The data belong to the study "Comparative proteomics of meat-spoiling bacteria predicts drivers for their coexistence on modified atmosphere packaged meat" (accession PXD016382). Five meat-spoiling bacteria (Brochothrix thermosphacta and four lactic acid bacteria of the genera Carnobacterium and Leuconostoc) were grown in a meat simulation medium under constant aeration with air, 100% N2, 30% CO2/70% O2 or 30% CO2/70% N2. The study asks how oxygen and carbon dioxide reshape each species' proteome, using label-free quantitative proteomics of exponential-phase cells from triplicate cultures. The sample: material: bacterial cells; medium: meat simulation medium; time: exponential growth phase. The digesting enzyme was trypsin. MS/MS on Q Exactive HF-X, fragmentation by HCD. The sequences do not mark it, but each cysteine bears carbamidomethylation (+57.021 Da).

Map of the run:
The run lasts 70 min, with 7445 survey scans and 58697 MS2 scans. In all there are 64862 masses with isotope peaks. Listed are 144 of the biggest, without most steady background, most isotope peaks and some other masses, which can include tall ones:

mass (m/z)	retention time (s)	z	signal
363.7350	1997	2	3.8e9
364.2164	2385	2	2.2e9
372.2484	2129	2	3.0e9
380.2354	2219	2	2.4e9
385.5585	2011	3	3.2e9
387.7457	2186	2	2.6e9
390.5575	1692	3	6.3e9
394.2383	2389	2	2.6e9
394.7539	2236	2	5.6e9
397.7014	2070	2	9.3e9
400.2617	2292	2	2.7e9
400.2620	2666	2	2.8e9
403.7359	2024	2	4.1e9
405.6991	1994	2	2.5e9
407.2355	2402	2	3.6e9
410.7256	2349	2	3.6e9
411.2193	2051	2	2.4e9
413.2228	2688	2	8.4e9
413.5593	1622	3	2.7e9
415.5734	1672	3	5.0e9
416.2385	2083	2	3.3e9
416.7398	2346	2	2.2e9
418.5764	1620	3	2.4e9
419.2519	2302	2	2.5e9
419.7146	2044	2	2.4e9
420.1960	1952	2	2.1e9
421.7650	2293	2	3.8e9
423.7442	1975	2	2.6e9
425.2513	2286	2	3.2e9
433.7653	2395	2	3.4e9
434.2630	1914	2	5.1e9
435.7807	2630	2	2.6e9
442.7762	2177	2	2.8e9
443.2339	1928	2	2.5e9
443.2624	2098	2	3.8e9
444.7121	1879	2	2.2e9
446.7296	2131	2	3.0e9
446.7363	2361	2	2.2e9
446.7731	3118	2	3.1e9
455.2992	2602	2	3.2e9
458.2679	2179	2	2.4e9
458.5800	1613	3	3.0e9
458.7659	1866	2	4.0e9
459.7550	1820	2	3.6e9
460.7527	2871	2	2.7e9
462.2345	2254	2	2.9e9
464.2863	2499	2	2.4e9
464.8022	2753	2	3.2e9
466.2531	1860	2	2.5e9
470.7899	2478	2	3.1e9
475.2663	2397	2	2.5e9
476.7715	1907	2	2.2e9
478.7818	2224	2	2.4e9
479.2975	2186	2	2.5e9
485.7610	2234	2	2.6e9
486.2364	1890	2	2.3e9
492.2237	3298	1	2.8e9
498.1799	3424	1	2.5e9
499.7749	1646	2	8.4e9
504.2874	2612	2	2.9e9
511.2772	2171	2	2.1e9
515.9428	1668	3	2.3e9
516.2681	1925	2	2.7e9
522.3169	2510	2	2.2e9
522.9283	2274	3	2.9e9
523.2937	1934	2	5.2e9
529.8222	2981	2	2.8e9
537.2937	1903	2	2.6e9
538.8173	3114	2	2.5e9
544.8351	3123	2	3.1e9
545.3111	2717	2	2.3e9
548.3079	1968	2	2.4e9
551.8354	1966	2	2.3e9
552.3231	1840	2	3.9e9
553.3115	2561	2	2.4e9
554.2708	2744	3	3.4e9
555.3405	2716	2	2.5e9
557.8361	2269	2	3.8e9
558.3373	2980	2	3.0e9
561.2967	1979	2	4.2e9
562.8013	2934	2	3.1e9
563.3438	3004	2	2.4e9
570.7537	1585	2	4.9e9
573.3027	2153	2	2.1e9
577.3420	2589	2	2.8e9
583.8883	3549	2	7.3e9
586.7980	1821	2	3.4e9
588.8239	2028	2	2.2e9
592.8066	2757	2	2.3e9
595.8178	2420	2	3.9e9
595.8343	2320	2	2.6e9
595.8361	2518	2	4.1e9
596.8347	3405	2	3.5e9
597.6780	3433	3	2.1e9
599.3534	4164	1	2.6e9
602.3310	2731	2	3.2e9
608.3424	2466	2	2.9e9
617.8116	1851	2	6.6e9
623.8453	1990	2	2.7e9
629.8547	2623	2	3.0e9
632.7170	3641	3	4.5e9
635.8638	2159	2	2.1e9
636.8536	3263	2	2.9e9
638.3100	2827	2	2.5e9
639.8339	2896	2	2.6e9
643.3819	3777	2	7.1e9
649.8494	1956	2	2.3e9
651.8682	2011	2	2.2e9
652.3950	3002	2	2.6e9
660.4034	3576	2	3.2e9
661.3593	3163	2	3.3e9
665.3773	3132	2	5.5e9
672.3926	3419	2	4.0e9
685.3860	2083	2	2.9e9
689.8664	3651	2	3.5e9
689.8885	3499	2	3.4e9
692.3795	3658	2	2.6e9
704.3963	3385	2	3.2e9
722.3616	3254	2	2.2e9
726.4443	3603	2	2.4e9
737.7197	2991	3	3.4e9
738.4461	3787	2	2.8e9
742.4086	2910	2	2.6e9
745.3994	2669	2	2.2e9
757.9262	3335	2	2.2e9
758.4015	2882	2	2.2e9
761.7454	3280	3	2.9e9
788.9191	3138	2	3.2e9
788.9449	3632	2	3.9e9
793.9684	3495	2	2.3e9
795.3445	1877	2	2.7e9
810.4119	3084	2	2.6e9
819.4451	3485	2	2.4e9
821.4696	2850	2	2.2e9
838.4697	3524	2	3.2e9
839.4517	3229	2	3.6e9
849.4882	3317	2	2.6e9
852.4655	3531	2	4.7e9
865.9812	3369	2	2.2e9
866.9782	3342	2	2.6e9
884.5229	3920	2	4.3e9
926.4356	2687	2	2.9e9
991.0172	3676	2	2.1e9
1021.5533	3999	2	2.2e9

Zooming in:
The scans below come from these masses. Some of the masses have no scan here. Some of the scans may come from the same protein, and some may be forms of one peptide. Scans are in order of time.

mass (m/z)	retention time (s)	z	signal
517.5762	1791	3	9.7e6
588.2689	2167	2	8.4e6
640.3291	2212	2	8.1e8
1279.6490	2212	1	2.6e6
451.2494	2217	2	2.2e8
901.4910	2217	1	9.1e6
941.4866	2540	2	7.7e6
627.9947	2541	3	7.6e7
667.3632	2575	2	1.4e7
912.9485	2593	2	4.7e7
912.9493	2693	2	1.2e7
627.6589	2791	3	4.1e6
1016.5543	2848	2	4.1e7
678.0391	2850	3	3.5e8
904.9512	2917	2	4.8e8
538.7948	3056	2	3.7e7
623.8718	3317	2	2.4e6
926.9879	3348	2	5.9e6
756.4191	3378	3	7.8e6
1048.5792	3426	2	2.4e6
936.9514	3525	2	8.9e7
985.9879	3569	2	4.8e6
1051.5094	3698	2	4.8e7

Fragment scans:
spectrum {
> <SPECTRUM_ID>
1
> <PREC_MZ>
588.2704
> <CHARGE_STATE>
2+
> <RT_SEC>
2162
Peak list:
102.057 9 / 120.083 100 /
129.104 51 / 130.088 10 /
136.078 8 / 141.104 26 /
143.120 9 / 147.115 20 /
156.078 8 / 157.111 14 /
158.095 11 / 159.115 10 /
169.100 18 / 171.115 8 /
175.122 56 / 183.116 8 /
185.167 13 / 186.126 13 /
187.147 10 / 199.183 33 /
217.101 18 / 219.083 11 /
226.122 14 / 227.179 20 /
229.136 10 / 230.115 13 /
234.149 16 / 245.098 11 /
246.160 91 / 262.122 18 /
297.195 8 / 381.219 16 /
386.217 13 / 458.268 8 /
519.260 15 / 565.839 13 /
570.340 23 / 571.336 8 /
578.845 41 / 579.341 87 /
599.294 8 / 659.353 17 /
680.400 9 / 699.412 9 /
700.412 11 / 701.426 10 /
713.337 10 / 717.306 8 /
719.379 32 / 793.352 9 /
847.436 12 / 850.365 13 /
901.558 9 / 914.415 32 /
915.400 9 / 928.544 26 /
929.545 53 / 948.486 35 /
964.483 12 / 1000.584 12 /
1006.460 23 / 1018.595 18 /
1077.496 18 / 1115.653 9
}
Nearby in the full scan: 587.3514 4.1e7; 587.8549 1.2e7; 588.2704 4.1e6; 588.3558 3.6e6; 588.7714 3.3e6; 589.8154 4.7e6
Rank 1: FNSNNSMFSK (secure, 99%)
Source protein: Rod shape-determining protein RodA (CNY62_08185, A0A1D2LX78)
Peaks accounted for:
120.083 → immonium F
129.104 → y1-H2O
130.088 → y1-NH3
147.115 → y1
234.149 → y2
245.098 → b2-NH3
262.122 → b2
381.219 → y3
599.294 → y5
713.337 → y6
914.415 → y8

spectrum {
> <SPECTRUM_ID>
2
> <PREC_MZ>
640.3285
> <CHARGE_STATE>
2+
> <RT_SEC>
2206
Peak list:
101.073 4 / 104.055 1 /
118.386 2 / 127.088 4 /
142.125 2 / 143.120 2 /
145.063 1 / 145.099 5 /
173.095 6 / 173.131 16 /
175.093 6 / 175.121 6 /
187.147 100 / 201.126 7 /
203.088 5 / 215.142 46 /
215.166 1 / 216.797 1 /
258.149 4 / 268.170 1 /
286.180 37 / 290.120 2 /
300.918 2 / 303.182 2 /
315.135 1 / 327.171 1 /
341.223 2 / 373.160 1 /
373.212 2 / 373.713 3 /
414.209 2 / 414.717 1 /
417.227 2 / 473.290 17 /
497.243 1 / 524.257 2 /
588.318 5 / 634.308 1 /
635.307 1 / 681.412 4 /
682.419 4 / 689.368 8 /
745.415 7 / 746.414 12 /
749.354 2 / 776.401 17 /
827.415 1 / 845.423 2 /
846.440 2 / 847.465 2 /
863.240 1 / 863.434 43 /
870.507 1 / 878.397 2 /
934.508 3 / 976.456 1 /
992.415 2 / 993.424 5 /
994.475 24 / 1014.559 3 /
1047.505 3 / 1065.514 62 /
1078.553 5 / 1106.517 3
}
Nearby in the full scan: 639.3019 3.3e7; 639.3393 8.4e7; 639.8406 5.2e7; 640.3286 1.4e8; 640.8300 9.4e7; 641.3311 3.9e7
Rank 1: TIAMSSTDGLQR (secure, 99%)
Source protein: ATP synthase subunit beta (atpD, A0A2X0QPK8)
Peaks accounted for:
101.073 → immonium Q
104.055 → immonium M
175.093 → int(AM-CO)
175.121 → y1
187.147 → a2
203.088 → int(AM)
215.142 → b2
268.170 → b3-H2O
286.180 → b3
290.120 → int(AMS)
303.182 → y2
417.227 → b4
473.290 → y4
524.257 → y10-H2O(2+)
588.318 → y5
689.368 → y6
776.401 → y7
845.423 → y8-H2O
863.434 → y8
994.475 → y9
1047.505 → y10-H2O
1065.514 → y10

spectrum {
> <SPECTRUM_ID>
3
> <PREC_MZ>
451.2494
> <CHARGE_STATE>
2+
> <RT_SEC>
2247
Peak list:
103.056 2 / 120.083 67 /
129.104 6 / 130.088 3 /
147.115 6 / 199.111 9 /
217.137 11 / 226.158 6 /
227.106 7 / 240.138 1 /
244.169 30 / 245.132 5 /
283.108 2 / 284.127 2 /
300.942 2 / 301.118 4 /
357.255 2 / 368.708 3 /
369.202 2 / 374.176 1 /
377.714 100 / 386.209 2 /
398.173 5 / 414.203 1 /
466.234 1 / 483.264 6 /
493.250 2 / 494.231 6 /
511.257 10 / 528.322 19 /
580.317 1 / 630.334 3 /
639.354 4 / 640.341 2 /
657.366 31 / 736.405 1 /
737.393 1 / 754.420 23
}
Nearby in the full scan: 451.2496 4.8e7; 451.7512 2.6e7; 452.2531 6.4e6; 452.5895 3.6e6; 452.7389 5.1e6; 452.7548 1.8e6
Rank 1: FPEGNLPK (secure, 99%)
Source protein: ATP synthase subunit beta (atpD, A0A2X0QPK8)
Peaks accounted for:
120.083 → immonium F
129.104 → y1-H2O
130.088 → y1-NH3
147.115 → y1
199.111 → int(PE-CO)
217.137 → a2
226.158 → y2-H2O
227.106 → int(PE)
244.169 → y2
245.132 → b2
283.108 → int(EGN-H2O)
284.127 → int(PEG)
301.118 → int(EGN)
357.255 → y3
368.708 → y7-H2O(2+)
369.202 → y7-NH3(2+)
374.176 → b3
377.714 → y7(2+)
398.173 → int(PEGN)
414.203 → int(EGNL)
511.257 → int(PEGNL)
528.322 → y5
639.354 → y6-H2O
640.341 → y6-NH3
657.366 → y6
736.405 → y7-H2O
737.393 → y7-NH3
754.420 → y7

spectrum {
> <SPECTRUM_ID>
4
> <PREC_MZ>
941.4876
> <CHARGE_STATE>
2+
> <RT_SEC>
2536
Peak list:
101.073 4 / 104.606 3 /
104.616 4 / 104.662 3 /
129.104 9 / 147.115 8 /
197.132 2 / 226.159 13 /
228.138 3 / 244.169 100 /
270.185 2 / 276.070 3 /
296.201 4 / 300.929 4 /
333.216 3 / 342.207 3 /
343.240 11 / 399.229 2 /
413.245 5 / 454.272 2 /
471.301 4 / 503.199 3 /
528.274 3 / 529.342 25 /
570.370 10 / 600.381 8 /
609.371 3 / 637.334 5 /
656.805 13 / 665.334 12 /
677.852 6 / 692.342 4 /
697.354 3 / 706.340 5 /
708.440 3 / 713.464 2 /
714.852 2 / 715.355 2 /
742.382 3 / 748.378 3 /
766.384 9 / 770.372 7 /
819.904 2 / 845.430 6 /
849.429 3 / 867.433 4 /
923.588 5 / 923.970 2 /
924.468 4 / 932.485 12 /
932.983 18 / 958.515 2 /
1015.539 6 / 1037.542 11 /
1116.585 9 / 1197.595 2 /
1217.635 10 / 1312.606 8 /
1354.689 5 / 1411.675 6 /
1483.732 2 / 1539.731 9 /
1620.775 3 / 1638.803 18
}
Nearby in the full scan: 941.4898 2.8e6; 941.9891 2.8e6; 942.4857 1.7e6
Rank 1: VGLEEHTTGICDVQVPK (secure, 99%)
Source protein: HPr kinase/phosphorylase (hprK, A0A1D2K0T4)
Peaks accounted for:
101.073 → immonium Q
129.104 → a2
147.115 → y1
197.132 → int(VP)
226.159 → y2-H2O
228.138 → int(VQ)
244.169 → y2
270.185 → b3
276.070 → int(CD)
343.240 → y3
399.229 → b4
454.272 → y4-NH3
471.301 → y4
503.199 → int(CDVQ)
528.274 → b5
570.370 → y5
656.805 → b12(2+)
665.334 → b6
677.852 → y12(2+)
706.340 → b13(2+)
742.382 → y13(2+)
748.378 → b7-H2O
766.384 → b7
770.372 → b14(2+)
819.904 → b15(2+)
845.430 → y7
849.429 → b8-H2O
867.433 → b8
932.485 → parent-H2O(2+)
932.983 → parent-H2O(2+)+i
958.515 → y8
1015.539 → y9
1037.542 → b10
1116.585 → y10
1217.635 → y11
1312.606 → b12
1354.689 → y12
1411.675 → b13
1483.732 → y13
1539.731 → b14
1638.803 → b15

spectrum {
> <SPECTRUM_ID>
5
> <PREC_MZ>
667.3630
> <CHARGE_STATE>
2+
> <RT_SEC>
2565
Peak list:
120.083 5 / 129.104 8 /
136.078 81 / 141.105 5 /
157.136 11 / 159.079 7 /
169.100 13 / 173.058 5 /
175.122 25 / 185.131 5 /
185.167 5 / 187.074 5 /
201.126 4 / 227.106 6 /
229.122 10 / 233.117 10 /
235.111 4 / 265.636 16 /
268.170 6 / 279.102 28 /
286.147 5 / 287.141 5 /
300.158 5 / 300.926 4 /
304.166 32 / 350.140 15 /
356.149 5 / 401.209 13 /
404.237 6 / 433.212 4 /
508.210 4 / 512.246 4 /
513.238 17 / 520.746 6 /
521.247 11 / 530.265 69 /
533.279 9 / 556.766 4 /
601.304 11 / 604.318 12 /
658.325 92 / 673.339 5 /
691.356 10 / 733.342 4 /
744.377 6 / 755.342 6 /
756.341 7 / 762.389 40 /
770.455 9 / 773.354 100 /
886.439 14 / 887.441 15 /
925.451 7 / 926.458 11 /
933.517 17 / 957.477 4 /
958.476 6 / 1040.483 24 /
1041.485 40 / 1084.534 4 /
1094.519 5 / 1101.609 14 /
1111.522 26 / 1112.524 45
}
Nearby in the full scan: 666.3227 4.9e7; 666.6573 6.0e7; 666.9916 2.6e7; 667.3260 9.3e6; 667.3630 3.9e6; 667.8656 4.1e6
Rank 1: KLTEQGIYPAVD (outside chance, 25%)
Source protein: ATP synthase subunit beta (atpD, A0A2X0QPK8), if the peptide is right
Peaks accounted for:
136.078 → immonium Y
233.117 → y2
286.147 → y3-H2O
401.209 → y4
770.455 → b7
933.517 → b8
1101.609 → b10

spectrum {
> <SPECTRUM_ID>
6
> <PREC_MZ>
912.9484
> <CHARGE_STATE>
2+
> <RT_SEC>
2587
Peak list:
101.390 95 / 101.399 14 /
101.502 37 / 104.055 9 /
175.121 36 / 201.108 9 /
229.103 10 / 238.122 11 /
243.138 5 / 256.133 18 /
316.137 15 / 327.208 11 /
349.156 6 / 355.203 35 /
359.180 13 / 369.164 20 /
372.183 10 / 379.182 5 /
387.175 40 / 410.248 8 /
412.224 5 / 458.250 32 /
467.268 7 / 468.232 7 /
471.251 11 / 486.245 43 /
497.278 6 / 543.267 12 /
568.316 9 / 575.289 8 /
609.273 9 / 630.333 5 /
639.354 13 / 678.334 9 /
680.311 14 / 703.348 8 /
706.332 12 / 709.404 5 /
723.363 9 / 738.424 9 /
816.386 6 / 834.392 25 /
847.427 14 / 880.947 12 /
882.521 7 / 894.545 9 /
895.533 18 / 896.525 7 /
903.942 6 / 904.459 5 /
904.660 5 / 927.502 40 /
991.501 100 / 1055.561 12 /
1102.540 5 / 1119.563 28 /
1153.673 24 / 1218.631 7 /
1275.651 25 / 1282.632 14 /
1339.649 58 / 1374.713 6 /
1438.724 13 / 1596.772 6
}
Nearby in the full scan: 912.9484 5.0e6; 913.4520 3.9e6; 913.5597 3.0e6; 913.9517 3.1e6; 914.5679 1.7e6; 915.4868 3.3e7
Rank 1: MPSAVGYQPTLATEM[+15.9949]GR (secure, 99%)
Source protein: ATP synthase subunit beta (atpD, A0A2X0QPK8)
Peaks accounted for:
104.055 → immonium M
175.121 → y1
201.108 → a2
229.103 → b2
238.122 → int(PSA-H2O)
256.133 → int(PSA)
316.137 → b3
349.156 → int(GYQ)
355.203 → int(PSAV)
359.180 → a4
369.164 → b4-H2O
379.182 → y3
387.175 → b4
412.224 → int(PSAVG)
458.250 → a5
468.232 → b5-H2O
486.245 → b5
543.267 → b6
575.289 → int(PSAVGY)
609.273 → y5
678.334 → a7
680.311 → y6
706.332 → b7
816.386 → b8-H2O
834.392 → b8
847.427 → y16(2+)
880.947 → parent-CH4SO(2+)
903.942 → parent-H2O(2+)
927.502 → y9-CH4SO
991.501 → y9
1055.561 → y10-CH4SO
1102.540 → y10-NH3
1119.563 → y10
1218.631 → y11-CH4SO
1275.651 → y12-CH4SO
1282.632 → y11
1339.649 → y12
1374.713 → y13-CH4SO
1438.724 → y13

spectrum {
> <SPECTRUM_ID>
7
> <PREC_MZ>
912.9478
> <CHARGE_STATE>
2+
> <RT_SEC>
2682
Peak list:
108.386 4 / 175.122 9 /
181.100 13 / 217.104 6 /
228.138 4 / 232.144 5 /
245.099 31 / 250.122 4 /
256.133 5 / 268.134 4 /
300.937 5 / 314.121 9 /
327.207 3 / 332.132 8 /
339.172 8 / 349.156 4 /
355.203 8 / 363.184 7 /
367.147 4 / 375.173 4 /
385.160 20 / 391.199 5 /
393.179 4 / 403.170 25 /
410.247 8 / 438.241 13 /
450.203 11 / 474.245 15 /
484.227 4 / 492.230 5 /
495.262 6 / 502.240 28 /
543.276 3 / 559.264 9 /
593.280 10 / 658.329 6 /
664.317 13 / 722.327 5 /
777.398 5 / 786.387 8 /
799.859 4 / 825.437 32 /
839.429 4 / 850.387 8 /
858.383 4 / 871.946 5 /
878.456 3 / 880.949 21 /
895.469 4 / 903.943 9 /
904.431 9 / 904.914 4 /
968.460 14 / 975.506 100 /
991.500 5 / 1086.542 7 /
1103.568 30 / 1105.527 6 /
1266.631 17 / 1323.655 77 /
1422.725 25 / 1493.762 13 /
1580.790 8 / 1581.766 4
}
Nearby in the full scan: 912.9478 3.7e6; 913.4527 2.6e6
Rank 1: M[+15.9949]PSAVGYQPTLATEMGR (secure, 99%)
Source protein: ATP synthase subunit beta (atpD, A0A2X0QPK8)
Peaks accounted for:
175.122 → y1
181.100 → b2-CH4SO
217.104 → a2
232.144 → y2
245.099 → b2
256.133 → int(PSA)
268.134 → b3-CH4SO
314.121 → b3-H2O
332.132 → b3
339.172 → b4-CH4SO
349.156 → int(GYQ)
355.203 → int(PSAV)
363.184 → y3
375.173 → a4
385.160 → b4-H2O
403.170 → b4
438.241 → b5-CH4SO
474.245 → a5
484.227 → b5-H2O
492.230 → y4
495.262 → b6-CH4SO
502.240 → b5
543.276 → y10-H2O(2+)
559.264 → b6
593.280 → y5
658.329 → b7-CH4SO
664.317 → y6
722.327 → b7
777.398 → y7
786.387 → b8-CH4SO
839.429 → y16(2+)
850.387 → b8
878.456 → y8
880.949 → parent-CH4SO(2+)
903.943 → parent-H2O(2+)
904.431 → parent-NH3(2+)
975.506 → y9
1086.542 → y10-NH3
1103.568 → y10
1266.631 → y11
1323.655 → y12
1422.725 → y13
1493.762 → y14
1580.790 → y15
Apparently also in the isolation window: LNTNYDHPFAFDTDR, charge 2, m/z 913.43; its peaks: b2 228.138, y3 391.199, b7 858.383, y8 968.460, y9 1105.527

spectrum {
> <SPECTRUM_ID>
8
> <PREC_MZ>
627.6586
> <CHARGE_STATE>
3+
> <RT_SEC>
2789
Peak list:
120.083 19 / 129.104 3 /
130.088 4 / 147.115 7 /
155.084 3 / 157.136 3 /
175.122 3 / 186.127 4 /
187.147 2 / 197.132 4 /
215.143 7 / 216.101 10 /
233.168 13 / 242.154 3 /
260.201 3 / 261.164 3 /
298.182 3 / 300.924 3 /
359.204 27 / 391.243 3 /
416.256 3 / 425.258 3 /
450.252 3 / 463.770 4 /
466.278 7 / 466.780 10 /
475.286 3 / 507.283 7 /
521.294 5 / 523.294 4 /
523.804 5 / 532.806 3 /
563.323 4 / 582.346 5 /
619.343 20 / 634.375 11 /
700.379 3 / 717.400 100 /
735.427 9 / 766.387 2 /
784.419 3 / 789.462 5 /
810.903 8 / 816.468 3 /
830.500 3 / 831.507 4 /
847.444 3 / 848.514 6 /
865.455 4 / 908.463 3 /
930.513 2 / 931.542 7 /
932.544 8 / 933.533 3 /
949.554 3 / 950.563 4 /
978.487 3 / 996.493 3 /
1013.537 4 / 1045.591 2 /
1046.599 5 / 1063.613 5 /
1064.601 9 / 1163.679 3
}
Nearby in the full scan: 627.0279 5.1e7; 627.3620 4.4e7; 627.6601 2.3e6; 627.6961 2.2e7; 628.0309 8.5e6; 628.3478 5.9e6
Rank 1: no confident match

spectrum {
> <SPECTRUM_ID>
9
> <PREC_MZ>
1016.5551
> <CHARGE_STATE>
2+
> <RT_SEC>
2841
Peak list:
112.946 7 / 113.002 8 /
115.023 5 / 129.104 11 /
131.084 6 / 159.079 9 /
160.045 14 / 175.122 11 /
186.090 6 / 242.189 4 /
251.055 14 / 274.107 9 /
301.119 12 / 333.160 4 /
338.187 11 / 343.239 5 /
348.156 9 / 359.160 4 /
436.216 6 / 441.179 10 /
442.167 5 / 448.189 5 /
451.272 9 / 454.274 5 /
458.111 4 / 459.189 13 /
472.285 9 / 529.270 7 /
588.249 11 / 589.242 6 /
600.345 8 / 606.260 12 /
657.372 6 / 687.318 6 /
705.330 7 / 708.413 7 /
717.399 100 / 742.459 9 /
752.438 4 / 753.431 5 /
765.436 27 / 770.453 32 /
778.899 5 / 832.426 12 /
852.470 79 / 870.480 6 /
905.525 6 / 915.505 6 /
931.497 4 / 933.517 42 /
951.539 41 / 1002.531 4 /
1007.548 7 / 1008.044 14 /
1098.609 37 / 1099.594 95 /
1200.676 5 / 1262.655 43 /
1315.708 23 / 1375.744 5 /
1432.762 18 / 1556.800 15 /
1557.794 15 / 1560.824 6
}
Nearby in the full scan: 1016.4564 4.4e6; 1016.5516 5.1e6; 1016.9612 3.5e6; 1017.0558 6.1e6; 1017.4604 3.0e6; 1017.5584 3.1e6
Rank 1: KLTEQGIYPAVDPLASSSR (secure, 99%)
Source protein: ATP synthase subunit beta (atpD, A0A2X0QPK8)
Peaks accounted for:
131.084 → int(AS-CO)
159.079 → int(AS)
175.122 → y1
186.090 → int(QG)
242.189 → b2
343.239 → b3
359.160 → int(TEQ)
454.274 → b4-H2O
472.285 → b4
600.345 → b5
657.372 → b6
717.399 → y7
742.459 → a7
752.438 → b7-H2O
753.431 → b7-NH3
770.453 → b7
832.426 → y8
905.525 → a8
915.505 → b8-H2O
931.497 → y9
933.517 → b8
1002.531 → y10
1007.548 → parent-H2O(2+)
1008.044 → parent-NH3(2+)
1099.594 → y11
1200.676 → b11
1262.655 → y12
1315.708 → b12
1375.744 → y13
1432.762 → y14
1560.824 → y15

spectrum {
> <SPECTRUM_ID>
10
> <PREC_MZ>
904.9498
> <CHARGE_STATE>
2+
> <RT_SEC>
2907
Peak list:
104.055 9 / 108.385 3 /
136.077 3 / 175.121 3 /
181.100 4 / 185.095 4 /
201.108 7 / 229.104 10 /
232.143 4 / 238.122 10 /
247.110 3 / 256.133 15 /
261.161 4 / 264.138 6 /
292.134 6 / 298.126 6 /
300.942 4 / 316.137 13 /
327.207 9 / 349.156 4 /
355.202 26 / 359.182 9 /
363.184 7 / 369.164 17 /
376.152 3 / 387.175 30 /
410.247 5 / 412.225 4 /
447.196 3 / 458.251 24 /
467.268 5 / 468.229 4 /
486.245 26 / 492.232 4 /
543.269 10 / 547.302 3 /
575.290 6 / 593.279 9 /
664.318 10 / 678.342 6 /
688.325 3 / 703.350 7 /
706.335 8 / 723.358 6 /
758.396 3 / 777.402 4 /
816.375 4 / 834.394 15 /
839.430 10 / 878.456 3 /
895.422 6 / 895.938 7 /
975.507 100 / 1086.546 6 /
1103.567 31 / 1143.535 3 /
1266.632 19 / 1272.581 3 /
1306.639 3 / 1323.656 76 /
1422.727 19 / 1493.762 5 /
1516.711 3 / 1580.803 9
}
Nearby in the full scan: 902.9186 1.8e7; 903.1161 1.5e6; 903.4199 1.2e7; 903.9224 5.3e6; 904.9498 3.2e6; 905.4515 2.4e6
Relative to scan 7, this peptide measures about 16.00 Da lighter. Shared peaks include that scan's y9, y10, y11, y12, y13, y14, y15 and y16(2+). Moved by the same mass: scan 7's b2 to 229.104, b3 to 316.137, b4 to 387.175, b5 to 486.245, b6 to 543.269.
Rank 1: MPSAVGYQPTLATEMGR (secure, 99%)
Source protein: ATP synthase subunit beta (atpD, A0A2X0QPK8)
Peaks accounted for:
104.055 → immonium M
136.077 → immonium Y
175.121 → y1
185.095 → int(PS)
201.108 → a2
229.104 → b2
232.143 → y2
238.122 → int(PSA-H2O)
256.133 → int(PSA)
264.138 → int(YQ-CO)
292.134 → int(YQ)
298.126 → b3-H2O
316.137 → b3
349.156 → int(GYQ)
355.202 → int(PSAV)
359.182 → a4
363.184 → y3
369.164 → b4-H2O
387.175 → b4
412.225 → int(PSAVG)
458.251 → a5
486.245 → b5
492.232 → y4
543.269 → b6
575.290 → int(PSAVGY)
593.279 → y5
664.318 → y6
678.342 → a7
688.325 → b7-H2O
703.350 → y13-NH3(2+)
706.335 → b7
777.402 → y7
816.375 → b8-H2O
834.394 → b8
839.430 → y16(2+)
878.456 → y8
895.938 → parent-H2O(2+)
975.507 → y9
1086.546 → y10-NH3
1103.567 → y10
1266.632 → y11
1306.639 → y12-NH3
1323.656 → y12
1422.727 → y13
1493.762 → y14
1580.803 → y15

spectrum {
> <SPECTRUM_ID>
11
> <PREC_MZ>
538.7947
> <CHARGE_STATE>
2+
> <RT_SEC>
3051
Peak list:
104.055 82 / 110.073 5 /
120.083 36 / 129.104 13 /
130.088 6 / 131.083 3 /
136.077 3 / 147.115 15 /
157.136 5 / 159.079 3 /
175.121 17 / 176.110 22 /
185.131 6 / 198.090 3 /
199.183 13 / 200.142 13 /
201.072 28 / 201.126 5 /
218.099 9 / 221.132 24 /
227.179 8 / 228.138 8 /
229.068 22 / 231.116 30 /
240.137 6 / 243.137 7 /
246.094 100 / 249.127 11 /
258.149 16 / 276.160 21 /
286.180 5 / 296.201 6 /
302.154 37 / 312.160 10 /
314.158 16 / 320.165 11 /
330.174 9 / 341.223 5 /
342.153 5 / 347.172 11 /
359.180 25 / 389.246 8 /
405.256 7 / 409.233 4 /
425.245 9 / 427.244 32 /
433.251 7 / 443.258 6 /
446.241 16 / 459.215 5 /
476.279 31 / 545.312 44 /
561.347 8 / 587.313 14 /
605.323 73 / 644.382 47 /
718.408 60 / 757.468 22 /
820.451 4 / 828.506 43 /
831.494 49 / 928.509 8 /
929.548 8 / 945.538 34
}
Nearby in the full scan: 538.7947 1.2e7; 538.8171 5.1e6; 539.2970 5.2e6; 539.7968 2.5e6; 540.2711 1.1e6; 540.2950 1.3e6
Rank 1: MNLIESIEK (secure, 99%)
Source protein: Diadenylate cyclase (cdaA, A0A2X0R0G6)
Peaks accounted for:
104.055 → immonium M
129.104 → y1-H2O
130.088 → y1-NH3
147.115 → y1
199.183 → int(LI-CO)
200.142 → int(NL-CO)
201.126 → int(SI)
218.099 → a2
227.179 → int(LI)
228.138 → int(NL)
229.068 → b2-NH3
243.137 → int(IE)
246.094 → b2
258.149 → y2-H2O
276.160 → y2
341.223 → int(NLI)
342.153 → b3-NH3
359.180 → b3
389.246 → y3
443.258 → int(LIES)
459.215 → int(ESIE)
476.279 → y4
587.313 → y5-H2O
605.323 → y5
718.408 → y6
831.494 → y7
928.509 → y8-NH3
945.538 → y8
Apparently also in the isolation window: FTALVVVGDR, charge 2, m/z 538.82; its peaks: y1 175.121, b2 249.127, b3 320.165, y3 347.172, b4 433.251, y4 446.241, y5 545.312, y6 644.382, y7 757.468, y8 828.506

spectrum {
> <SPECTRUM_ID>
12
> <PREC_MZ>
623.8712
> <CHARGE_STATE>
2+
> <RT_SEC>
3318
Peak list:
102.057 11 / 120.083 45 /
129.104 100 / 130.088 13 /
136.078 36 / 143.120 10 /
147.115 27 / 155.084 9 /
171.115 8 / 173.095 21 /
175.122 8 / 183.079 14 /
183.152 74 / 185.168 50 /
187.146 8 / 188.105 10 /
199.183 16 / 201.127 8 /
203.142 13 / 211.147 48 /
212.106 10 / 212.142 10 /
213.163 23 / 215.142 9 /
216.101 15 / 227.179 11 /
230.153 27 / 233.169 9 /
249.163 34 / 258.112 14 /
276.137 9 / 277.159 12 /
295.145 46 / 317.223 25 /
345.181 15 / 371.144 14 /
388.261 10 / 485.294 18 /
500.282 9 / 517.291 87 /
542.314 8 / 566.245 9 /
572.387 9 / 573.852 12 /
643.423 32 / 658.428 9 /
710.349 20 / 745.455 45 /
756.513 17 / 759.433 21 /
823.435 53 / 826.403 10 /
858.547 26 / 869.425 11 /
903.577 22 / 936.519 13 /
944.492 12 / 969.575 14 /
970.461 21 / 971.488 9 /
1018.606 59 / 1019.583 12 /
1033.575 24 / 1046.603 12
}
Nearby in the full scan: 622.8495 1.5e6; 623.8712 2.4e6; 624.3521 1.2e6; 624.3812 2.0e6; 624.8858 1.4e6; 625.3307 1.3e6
Rank 1: unknown

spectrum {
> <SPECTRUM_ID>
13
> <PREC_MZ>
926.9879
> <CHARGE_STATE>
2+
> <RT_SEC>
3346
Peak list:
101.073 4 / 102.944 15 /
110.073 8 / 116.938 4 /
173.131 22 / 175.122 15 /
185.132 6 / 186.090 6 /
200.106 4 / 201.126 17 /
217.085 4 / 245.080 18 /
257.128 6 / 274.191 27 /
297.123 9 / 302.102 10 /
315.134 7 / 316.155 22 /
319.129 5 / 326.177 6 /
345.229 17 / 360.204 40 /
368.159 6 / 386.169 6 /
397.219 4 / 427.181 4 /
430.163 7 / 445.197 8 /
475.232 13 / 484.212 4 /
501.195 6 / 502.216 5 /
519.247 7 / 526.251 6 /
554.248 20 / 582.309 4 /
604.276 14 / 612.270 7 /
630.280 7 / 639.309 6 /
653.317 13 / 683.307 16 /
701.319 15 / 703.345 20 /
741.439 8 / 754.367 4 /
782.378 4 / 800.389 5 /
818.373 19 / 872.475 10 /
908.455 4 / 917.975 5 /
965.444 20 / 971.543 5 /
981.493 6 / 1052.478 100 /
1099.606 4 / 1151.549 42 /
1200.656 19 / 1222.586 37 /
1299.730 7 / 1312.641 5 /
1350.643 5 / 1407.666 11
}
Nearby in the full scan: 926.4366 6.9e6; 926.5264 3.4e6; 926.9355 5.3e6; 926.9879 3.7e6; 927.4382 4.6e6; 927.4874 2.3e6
Rank 1: MT[+27.9949]VGHVTQVMGPVVDVR (uncertain, 40%); [+27.9949]-MTVGHVTQVMGPVVDVR (outside chance, 35%)
Too few site-determining ions to place the modification firmly.
Source protein: ATP synthase subunit beta (atpD, A0A2X0QPK8), if the peptide is right
Peaks accounted for, taking the likeliest candidate:
101.073 → immonium Q
110.073 → immonium H
175.122 → y1
274.191 → y2
526.251 → a5
554.248 → b5
653.317 → b6
741.439 → y7
754.367 → b7
872.475 → y8
917.975 → parent-H2O(2+)
971.543 → y9
981.493 → b9
1099.606 → y10
1151.549 → b11-H2O
1200.656 → y11
1299.730 → y12

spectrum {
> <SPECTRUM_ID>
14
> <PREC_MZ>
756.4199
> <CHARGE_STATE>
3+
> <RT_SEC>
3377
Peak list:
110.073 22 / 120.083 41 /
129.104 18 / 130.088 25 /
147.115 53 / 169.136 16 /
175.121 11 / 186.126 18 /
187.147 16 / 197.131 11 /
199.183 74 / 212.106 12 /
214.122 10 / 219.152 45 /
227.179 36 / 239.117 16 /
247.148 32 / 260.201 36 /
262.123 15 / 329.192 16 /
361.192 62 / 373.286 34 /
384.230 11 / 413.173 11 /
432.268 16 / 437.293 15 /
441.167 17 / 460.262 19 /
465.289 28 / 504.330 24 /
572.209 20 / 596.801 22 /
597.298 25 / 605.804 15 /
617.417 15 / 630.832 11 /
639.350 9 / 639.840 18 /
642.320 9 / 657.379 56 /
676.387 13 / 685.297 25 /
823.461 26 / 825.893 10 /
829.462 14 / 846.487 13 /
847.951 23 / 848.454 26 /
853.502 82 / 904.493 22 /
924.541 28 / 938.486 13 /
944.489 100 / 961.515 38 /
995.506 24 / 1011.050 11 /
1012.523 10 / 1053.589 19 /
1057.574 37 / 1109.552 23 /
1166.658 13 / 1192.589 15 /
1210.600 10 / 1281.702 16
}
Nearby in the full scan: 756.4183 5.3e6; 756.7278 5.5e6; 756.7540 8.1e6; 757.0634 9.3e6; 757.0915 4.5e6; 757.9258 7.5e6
Rank 1: VFNVLGENIDLEAPVPADAKR (secure, 99%)
Source protein: ATP synthase subunit beta (atpD, A0A2X0QPK8)
Peaks accounted for:
120.083 → immonium F
175.121 → y1
219.152 → a2
247.148 → b2
329.192 → y6(2+)
361.192 → b3
384.230 → int(NVLG)
432.268 → a4
460.262 → b4
657.379 → y6
847.951 → y16(2+)
848.454 → y16(2+)+i
853.502 → y8
904.493 → y17(2+)
924.541 → y9
1011.050 → y19(2+)
1053.589 → y10
1281.702 → y12

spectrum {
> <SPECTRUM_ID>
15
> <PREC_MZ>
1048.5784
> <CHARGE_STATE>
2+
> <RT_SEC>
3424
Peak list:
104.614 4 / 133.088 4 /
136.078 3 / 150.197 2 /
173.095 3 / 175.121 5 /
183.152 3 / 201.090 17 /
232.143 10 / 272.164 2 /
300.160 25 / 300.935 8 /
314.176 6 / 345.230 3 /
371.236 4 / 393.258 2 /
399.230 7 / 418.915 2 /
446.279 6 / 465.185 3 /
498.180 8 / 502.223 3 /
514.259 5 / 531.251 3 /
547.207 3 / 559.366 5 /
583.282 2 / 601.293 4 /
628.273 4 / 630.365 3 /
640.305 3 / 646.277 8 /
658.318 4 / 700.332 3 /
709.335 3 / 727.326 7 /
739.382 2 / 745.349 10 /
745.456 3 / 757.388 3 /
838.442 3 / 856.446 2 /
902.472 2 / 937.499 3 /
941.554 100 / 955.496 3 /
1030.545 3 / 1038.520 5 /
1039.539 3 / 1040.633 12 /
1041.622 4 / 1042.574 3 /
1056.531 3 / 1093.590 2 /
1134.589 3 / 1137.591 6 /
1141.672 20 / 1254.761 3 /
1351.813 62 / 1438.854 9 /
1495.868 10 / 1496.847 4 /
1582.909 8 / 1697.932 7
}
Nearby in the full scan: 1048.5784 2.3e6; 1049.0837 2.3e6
Rank 1: AEVVDSGSPITVPVGEITLGR (secure, 99%)
Source protein: ATP synthase subunit beta (atpD, A0A2X0QPK8)
Peaks accounted for:
173.095 → a2
175.121 → y1
201.090 → b2
232.143 → y2
272.164 → a3
300.160 → b3
314.176 → int(VVD)
345.230 → y3
371.236 → a4
399.230 → b4
446.279 → y4
514.259 → b5
559.366 → y5
583.282 → b6-H2O
601.293 → b6
640.305 → b7-H2O
658.318 → b7
745.349 → b8
941.554 → y9
955.496 → b10
1038.520 → b11-H2O
1040.633 → y10
1056.531 → b11
1137.591 → b12-H2O
1141.672 → y11
1254.761 → y12
1351.813 → y13
1438.854 → y14
1495.868 → y15
1582.909 → y16
1697.932 → y17

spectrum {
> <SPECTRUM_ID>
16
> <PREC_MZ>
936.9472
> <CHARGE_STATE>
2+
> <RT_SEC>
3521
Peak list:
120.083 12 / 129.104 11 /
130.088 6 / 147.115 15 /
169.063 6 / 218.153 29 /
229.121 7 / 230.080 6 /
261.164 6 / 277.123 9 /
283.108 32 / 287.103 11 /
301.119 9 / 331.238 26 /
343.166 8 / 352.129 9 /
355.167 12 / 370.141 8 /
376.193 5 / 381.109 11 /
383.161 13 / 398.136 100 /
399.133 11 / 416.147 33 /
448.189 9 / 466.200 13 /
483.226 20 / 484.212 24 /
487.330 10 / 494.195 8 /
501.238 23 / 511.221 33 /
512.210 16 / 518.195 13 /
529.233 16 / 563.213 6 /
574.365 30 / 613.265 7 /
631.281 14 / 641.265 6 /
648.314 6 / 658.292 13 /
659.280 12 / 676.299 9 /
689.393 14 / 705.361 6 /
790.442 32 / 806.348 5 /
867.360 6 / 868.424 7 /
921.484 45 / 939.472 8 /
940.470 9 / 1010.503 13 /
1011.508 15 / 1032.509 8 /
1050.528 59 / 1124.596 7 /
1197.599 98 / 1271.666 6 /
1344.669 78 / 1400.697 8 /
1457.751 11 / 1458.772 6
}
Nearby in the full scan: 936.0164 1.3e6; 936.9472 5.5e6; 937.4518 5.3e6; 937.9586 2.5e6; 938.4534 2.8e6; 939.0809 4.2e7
Rank 1: EGNDLFFEMTDSGVIAK (probable, 90%)
Source protein: ATP synthase subunit beta (atpD, A0A2X0QPK8)
Peaks accounted for:
120.083 → immonium F
129.104 → y1-H2O
130.088 → y1-NH3
147.115 → y1
169.063 → b2-H2O
218.153 → y2
229.121 → int(DL)
230.080 → int(ND)
261.164 → int(LF)
277.123 → int(FE)
283.108 → b3-H2O
287.103 → int(GND)
301.119 → b3
331.238 → y3
343.166 → int(NDL)
376.193 → int(DLF)
398.136 → b4-H2O
416.147 → b4
487.330 → y5
501.238 → a5
511.221 → b5-H2O
512.210 → b5-NH3
529.233 → b5
574.365 → y6
658.292 → b6-H2O
659.280 → b6-NH3
676.299 → b6
689.393 → y7
790.442 → y8
806.348 → b7-NH3
921.484 → y9
1032.509 → y10-H2O
1050.528 → y10
1197.599 → y11
1344.669 → y12
1457.751 → y13
Apparently also in the isolation window: GLSDVEFIAAYSSDLQR, charge 2, m/z 935.97; its peaks: y6 705.361, y7 868.424, y8 939.472, y9 1010.503

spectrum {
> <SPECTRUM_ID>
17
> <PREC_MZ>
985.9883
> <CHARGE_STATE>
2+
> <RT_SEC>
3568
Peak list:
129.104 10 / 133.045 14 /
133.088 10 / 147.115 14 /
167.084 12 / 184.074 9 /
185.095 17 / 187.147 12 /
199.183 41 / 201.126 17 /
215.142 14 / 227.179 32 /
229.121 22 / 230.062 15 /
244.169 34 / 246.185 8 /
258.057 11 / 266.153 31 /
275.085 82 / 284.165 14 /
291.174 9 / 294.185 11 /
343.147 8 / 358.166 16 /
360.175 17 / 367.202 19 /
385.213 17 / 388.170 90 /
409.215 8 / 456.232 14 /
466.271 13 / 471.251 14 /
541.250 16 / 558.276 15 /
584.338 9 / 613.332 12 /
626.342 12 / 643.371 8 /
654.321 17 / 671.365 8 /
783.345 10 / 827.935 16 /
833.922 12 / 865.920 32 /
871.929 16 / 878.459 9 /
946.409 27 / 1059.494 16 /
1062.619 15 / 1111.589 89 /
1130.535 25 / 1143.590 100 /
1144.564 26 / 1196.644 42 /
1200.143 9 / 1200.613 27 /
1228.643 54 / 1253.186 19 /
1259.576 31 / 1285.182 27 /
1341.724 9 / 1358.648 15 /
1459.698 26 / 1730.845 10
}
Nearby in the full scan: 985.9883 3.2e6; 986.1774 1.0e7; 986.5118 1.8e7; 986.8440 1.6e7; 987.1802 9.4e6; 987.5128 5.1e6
Rank 1: VEPSVTVEALYENMDFK (secure, 99%)
Source protein: HPr kinase/phosphorylase (hprK, A0A1D2K0T4)
Peaks accounted for:
129.104 → y1-H2O
147.115 → y1
201.126 → a2
229.121 → b2
294.185 → y2
409.215 → y3
613.332 → b6
783.345 → y6
871.929 → y15(2+)
946.409 → y7
1059.494 → y8
1130.535 → y9
1259.576 → y10
1358.648 → y11
1459.698 → y12

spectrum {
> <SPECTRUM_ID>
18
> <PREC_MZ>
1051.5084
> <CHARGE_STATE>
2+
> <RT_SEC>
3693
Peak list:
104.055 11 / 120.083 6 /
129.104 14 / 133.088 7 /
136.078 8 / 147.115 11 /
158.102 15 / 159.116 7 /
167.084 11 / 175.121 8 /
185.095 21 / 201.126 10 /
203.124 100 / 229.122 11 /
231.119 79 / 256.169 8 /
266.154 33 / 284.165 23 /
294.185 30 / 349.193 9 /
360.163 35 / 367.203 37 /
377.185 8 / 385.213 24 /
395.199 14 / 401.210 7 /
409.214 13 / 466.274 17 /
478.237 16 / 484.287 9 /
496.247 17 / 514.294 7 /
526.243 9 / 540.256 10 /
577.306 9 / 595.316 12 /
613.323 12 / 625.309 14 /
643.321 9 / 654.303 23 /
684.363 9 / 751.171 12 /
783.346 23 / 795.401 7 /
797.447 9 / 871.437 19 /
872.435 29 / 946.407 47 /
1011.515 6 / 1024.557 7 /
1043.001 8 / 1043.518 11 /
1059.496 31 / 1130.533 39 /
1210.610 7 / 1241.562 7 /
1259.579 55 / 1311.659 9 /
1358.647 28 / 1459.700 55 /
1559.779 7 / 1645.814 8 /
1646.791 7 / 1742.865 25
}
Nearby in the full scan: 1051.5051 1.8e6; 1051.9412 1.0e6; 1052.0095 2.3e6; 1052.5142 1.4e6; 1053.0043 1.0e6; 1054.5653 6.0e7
Against scan 17, the neutral mass is about 131.04 Da heavier. Shared peaks include scan 17's y3, y6, y7, y8, y9, y10, y11 and y12. Shifted by that mass: that scan's b2 to 360.163 (b3 here).
Rank 1: MVEPSVTVEALYENMDFK (secure, 99%)
Source protein: HPr kinase/phosphorylase (hprK, A0A1D2K0T4)
Peaks accounted for:
104.055 → immonium M
120.083 → immonium F
129.104 → y1-H2O
136.078 → immonium Y
147.115 → y1
167.084 → int(PS-H2O)
185.095 → int(PS)
201.126 → int(VT)
203.124 → a2
229.122 → int(VE)
231.119 → b2
266.154 → int(PSV-H2O)
284.165 → int(PSV)
294.185 → y2
360.163 → b3
385.213 → int(PSVT)
401.210 → int(TVEA)
409.214 → y3
484.287 → int(PSVTV)
526.243 → b5-H2O
540.256 → y4
613.323 → int(PSVTVE)
625.309 → b6-H2O
643.321 → b6
654.303 → y5
783.346 → y6
946.407 → y7
1043.001 → parent-NH3(2+)
1043.518 → b10
1059.496 → y8
1130.533 → y9
1241.562 → y10-H2O
1259.579 → y10
1358.647 → y11
1459.700 → y12
1645.814 → y14
1742.865 → y15

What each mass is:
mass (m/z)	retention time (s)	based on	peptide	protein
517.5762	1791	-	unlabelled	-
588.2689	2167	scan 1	FNSNNSMFSK	Rod shape-determining protein RodA (A0A1D2LX78)
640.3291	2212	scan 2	TIAMSSTDGLQR	atpD
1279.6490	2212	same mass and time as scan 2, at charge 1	TIAMSSTDGLQR	atpD
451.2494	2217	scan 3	FPEGNLPK	atpD
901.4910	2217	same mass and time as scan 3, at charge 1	FPEGNLPK	atpD
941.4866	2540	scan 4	VGLEEHTTGICDVQVPK	hprK
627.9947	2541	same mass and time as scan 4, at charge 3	VGLEEHTTGICDVQVPK	hprK
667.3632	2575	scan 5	KLTEQGIYPAVD (only a guess)	atpD, if the peptide is right
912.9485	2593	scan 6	MPSAVGYQPTLATEM[+15.9949]GR	atpD
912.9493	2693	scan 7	M[+15.9949]PSAVGYQPTLATEMGR	atpD
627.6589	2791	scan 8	unlabelled	-
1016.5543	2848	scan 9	KLTEQGIYPAVDPLASSSR	atpD
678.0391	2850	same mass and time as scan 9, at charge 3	KLTEQGIYPAVDPLASSSR	atpD
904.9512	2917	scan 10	MPSAVGYQPTLATEMGR	atpD
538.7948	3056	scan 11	MNLIESIEK	cdaA
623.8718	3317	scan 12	unlabelled	-
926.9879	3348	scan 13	MT[+27.9949]VGHVTQVMGPVVDVR (only a guess)	atpD, if the peptide is right
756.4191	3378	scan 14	VFNVLGENIDLEAPVPADAKR	atpD
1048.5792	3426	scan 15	AEVVDSGSPITVPVGEITLGR	atpD
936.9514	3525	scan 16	EGNDLFFEMTDSGVIAK	atpD
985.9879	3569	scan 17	VEPSVTVEALYENMDFK	hprK
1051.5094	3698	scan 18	MVEPSVTVEALYENMDFK	hprK

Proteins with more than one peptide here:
- Scans 2, 3, 6, 7, 9, 10, 14, 15 and 16: 7 peptides of ATP synthase subunit beta (atpD, A0A2X0QPK8). These scans cover residues 28-35, 64-75, 77-118, 197-213, 274-290 and 337-355 of its 476 residues. Scans 5 and 13 may belong here too.
- Scans 4, 17 and 18: 3 peptides of HPr kinase/phosphorylase (hprK, A0A1D2K0T4). These scans cover residues 1-18 and 246-262 of its 312 residues.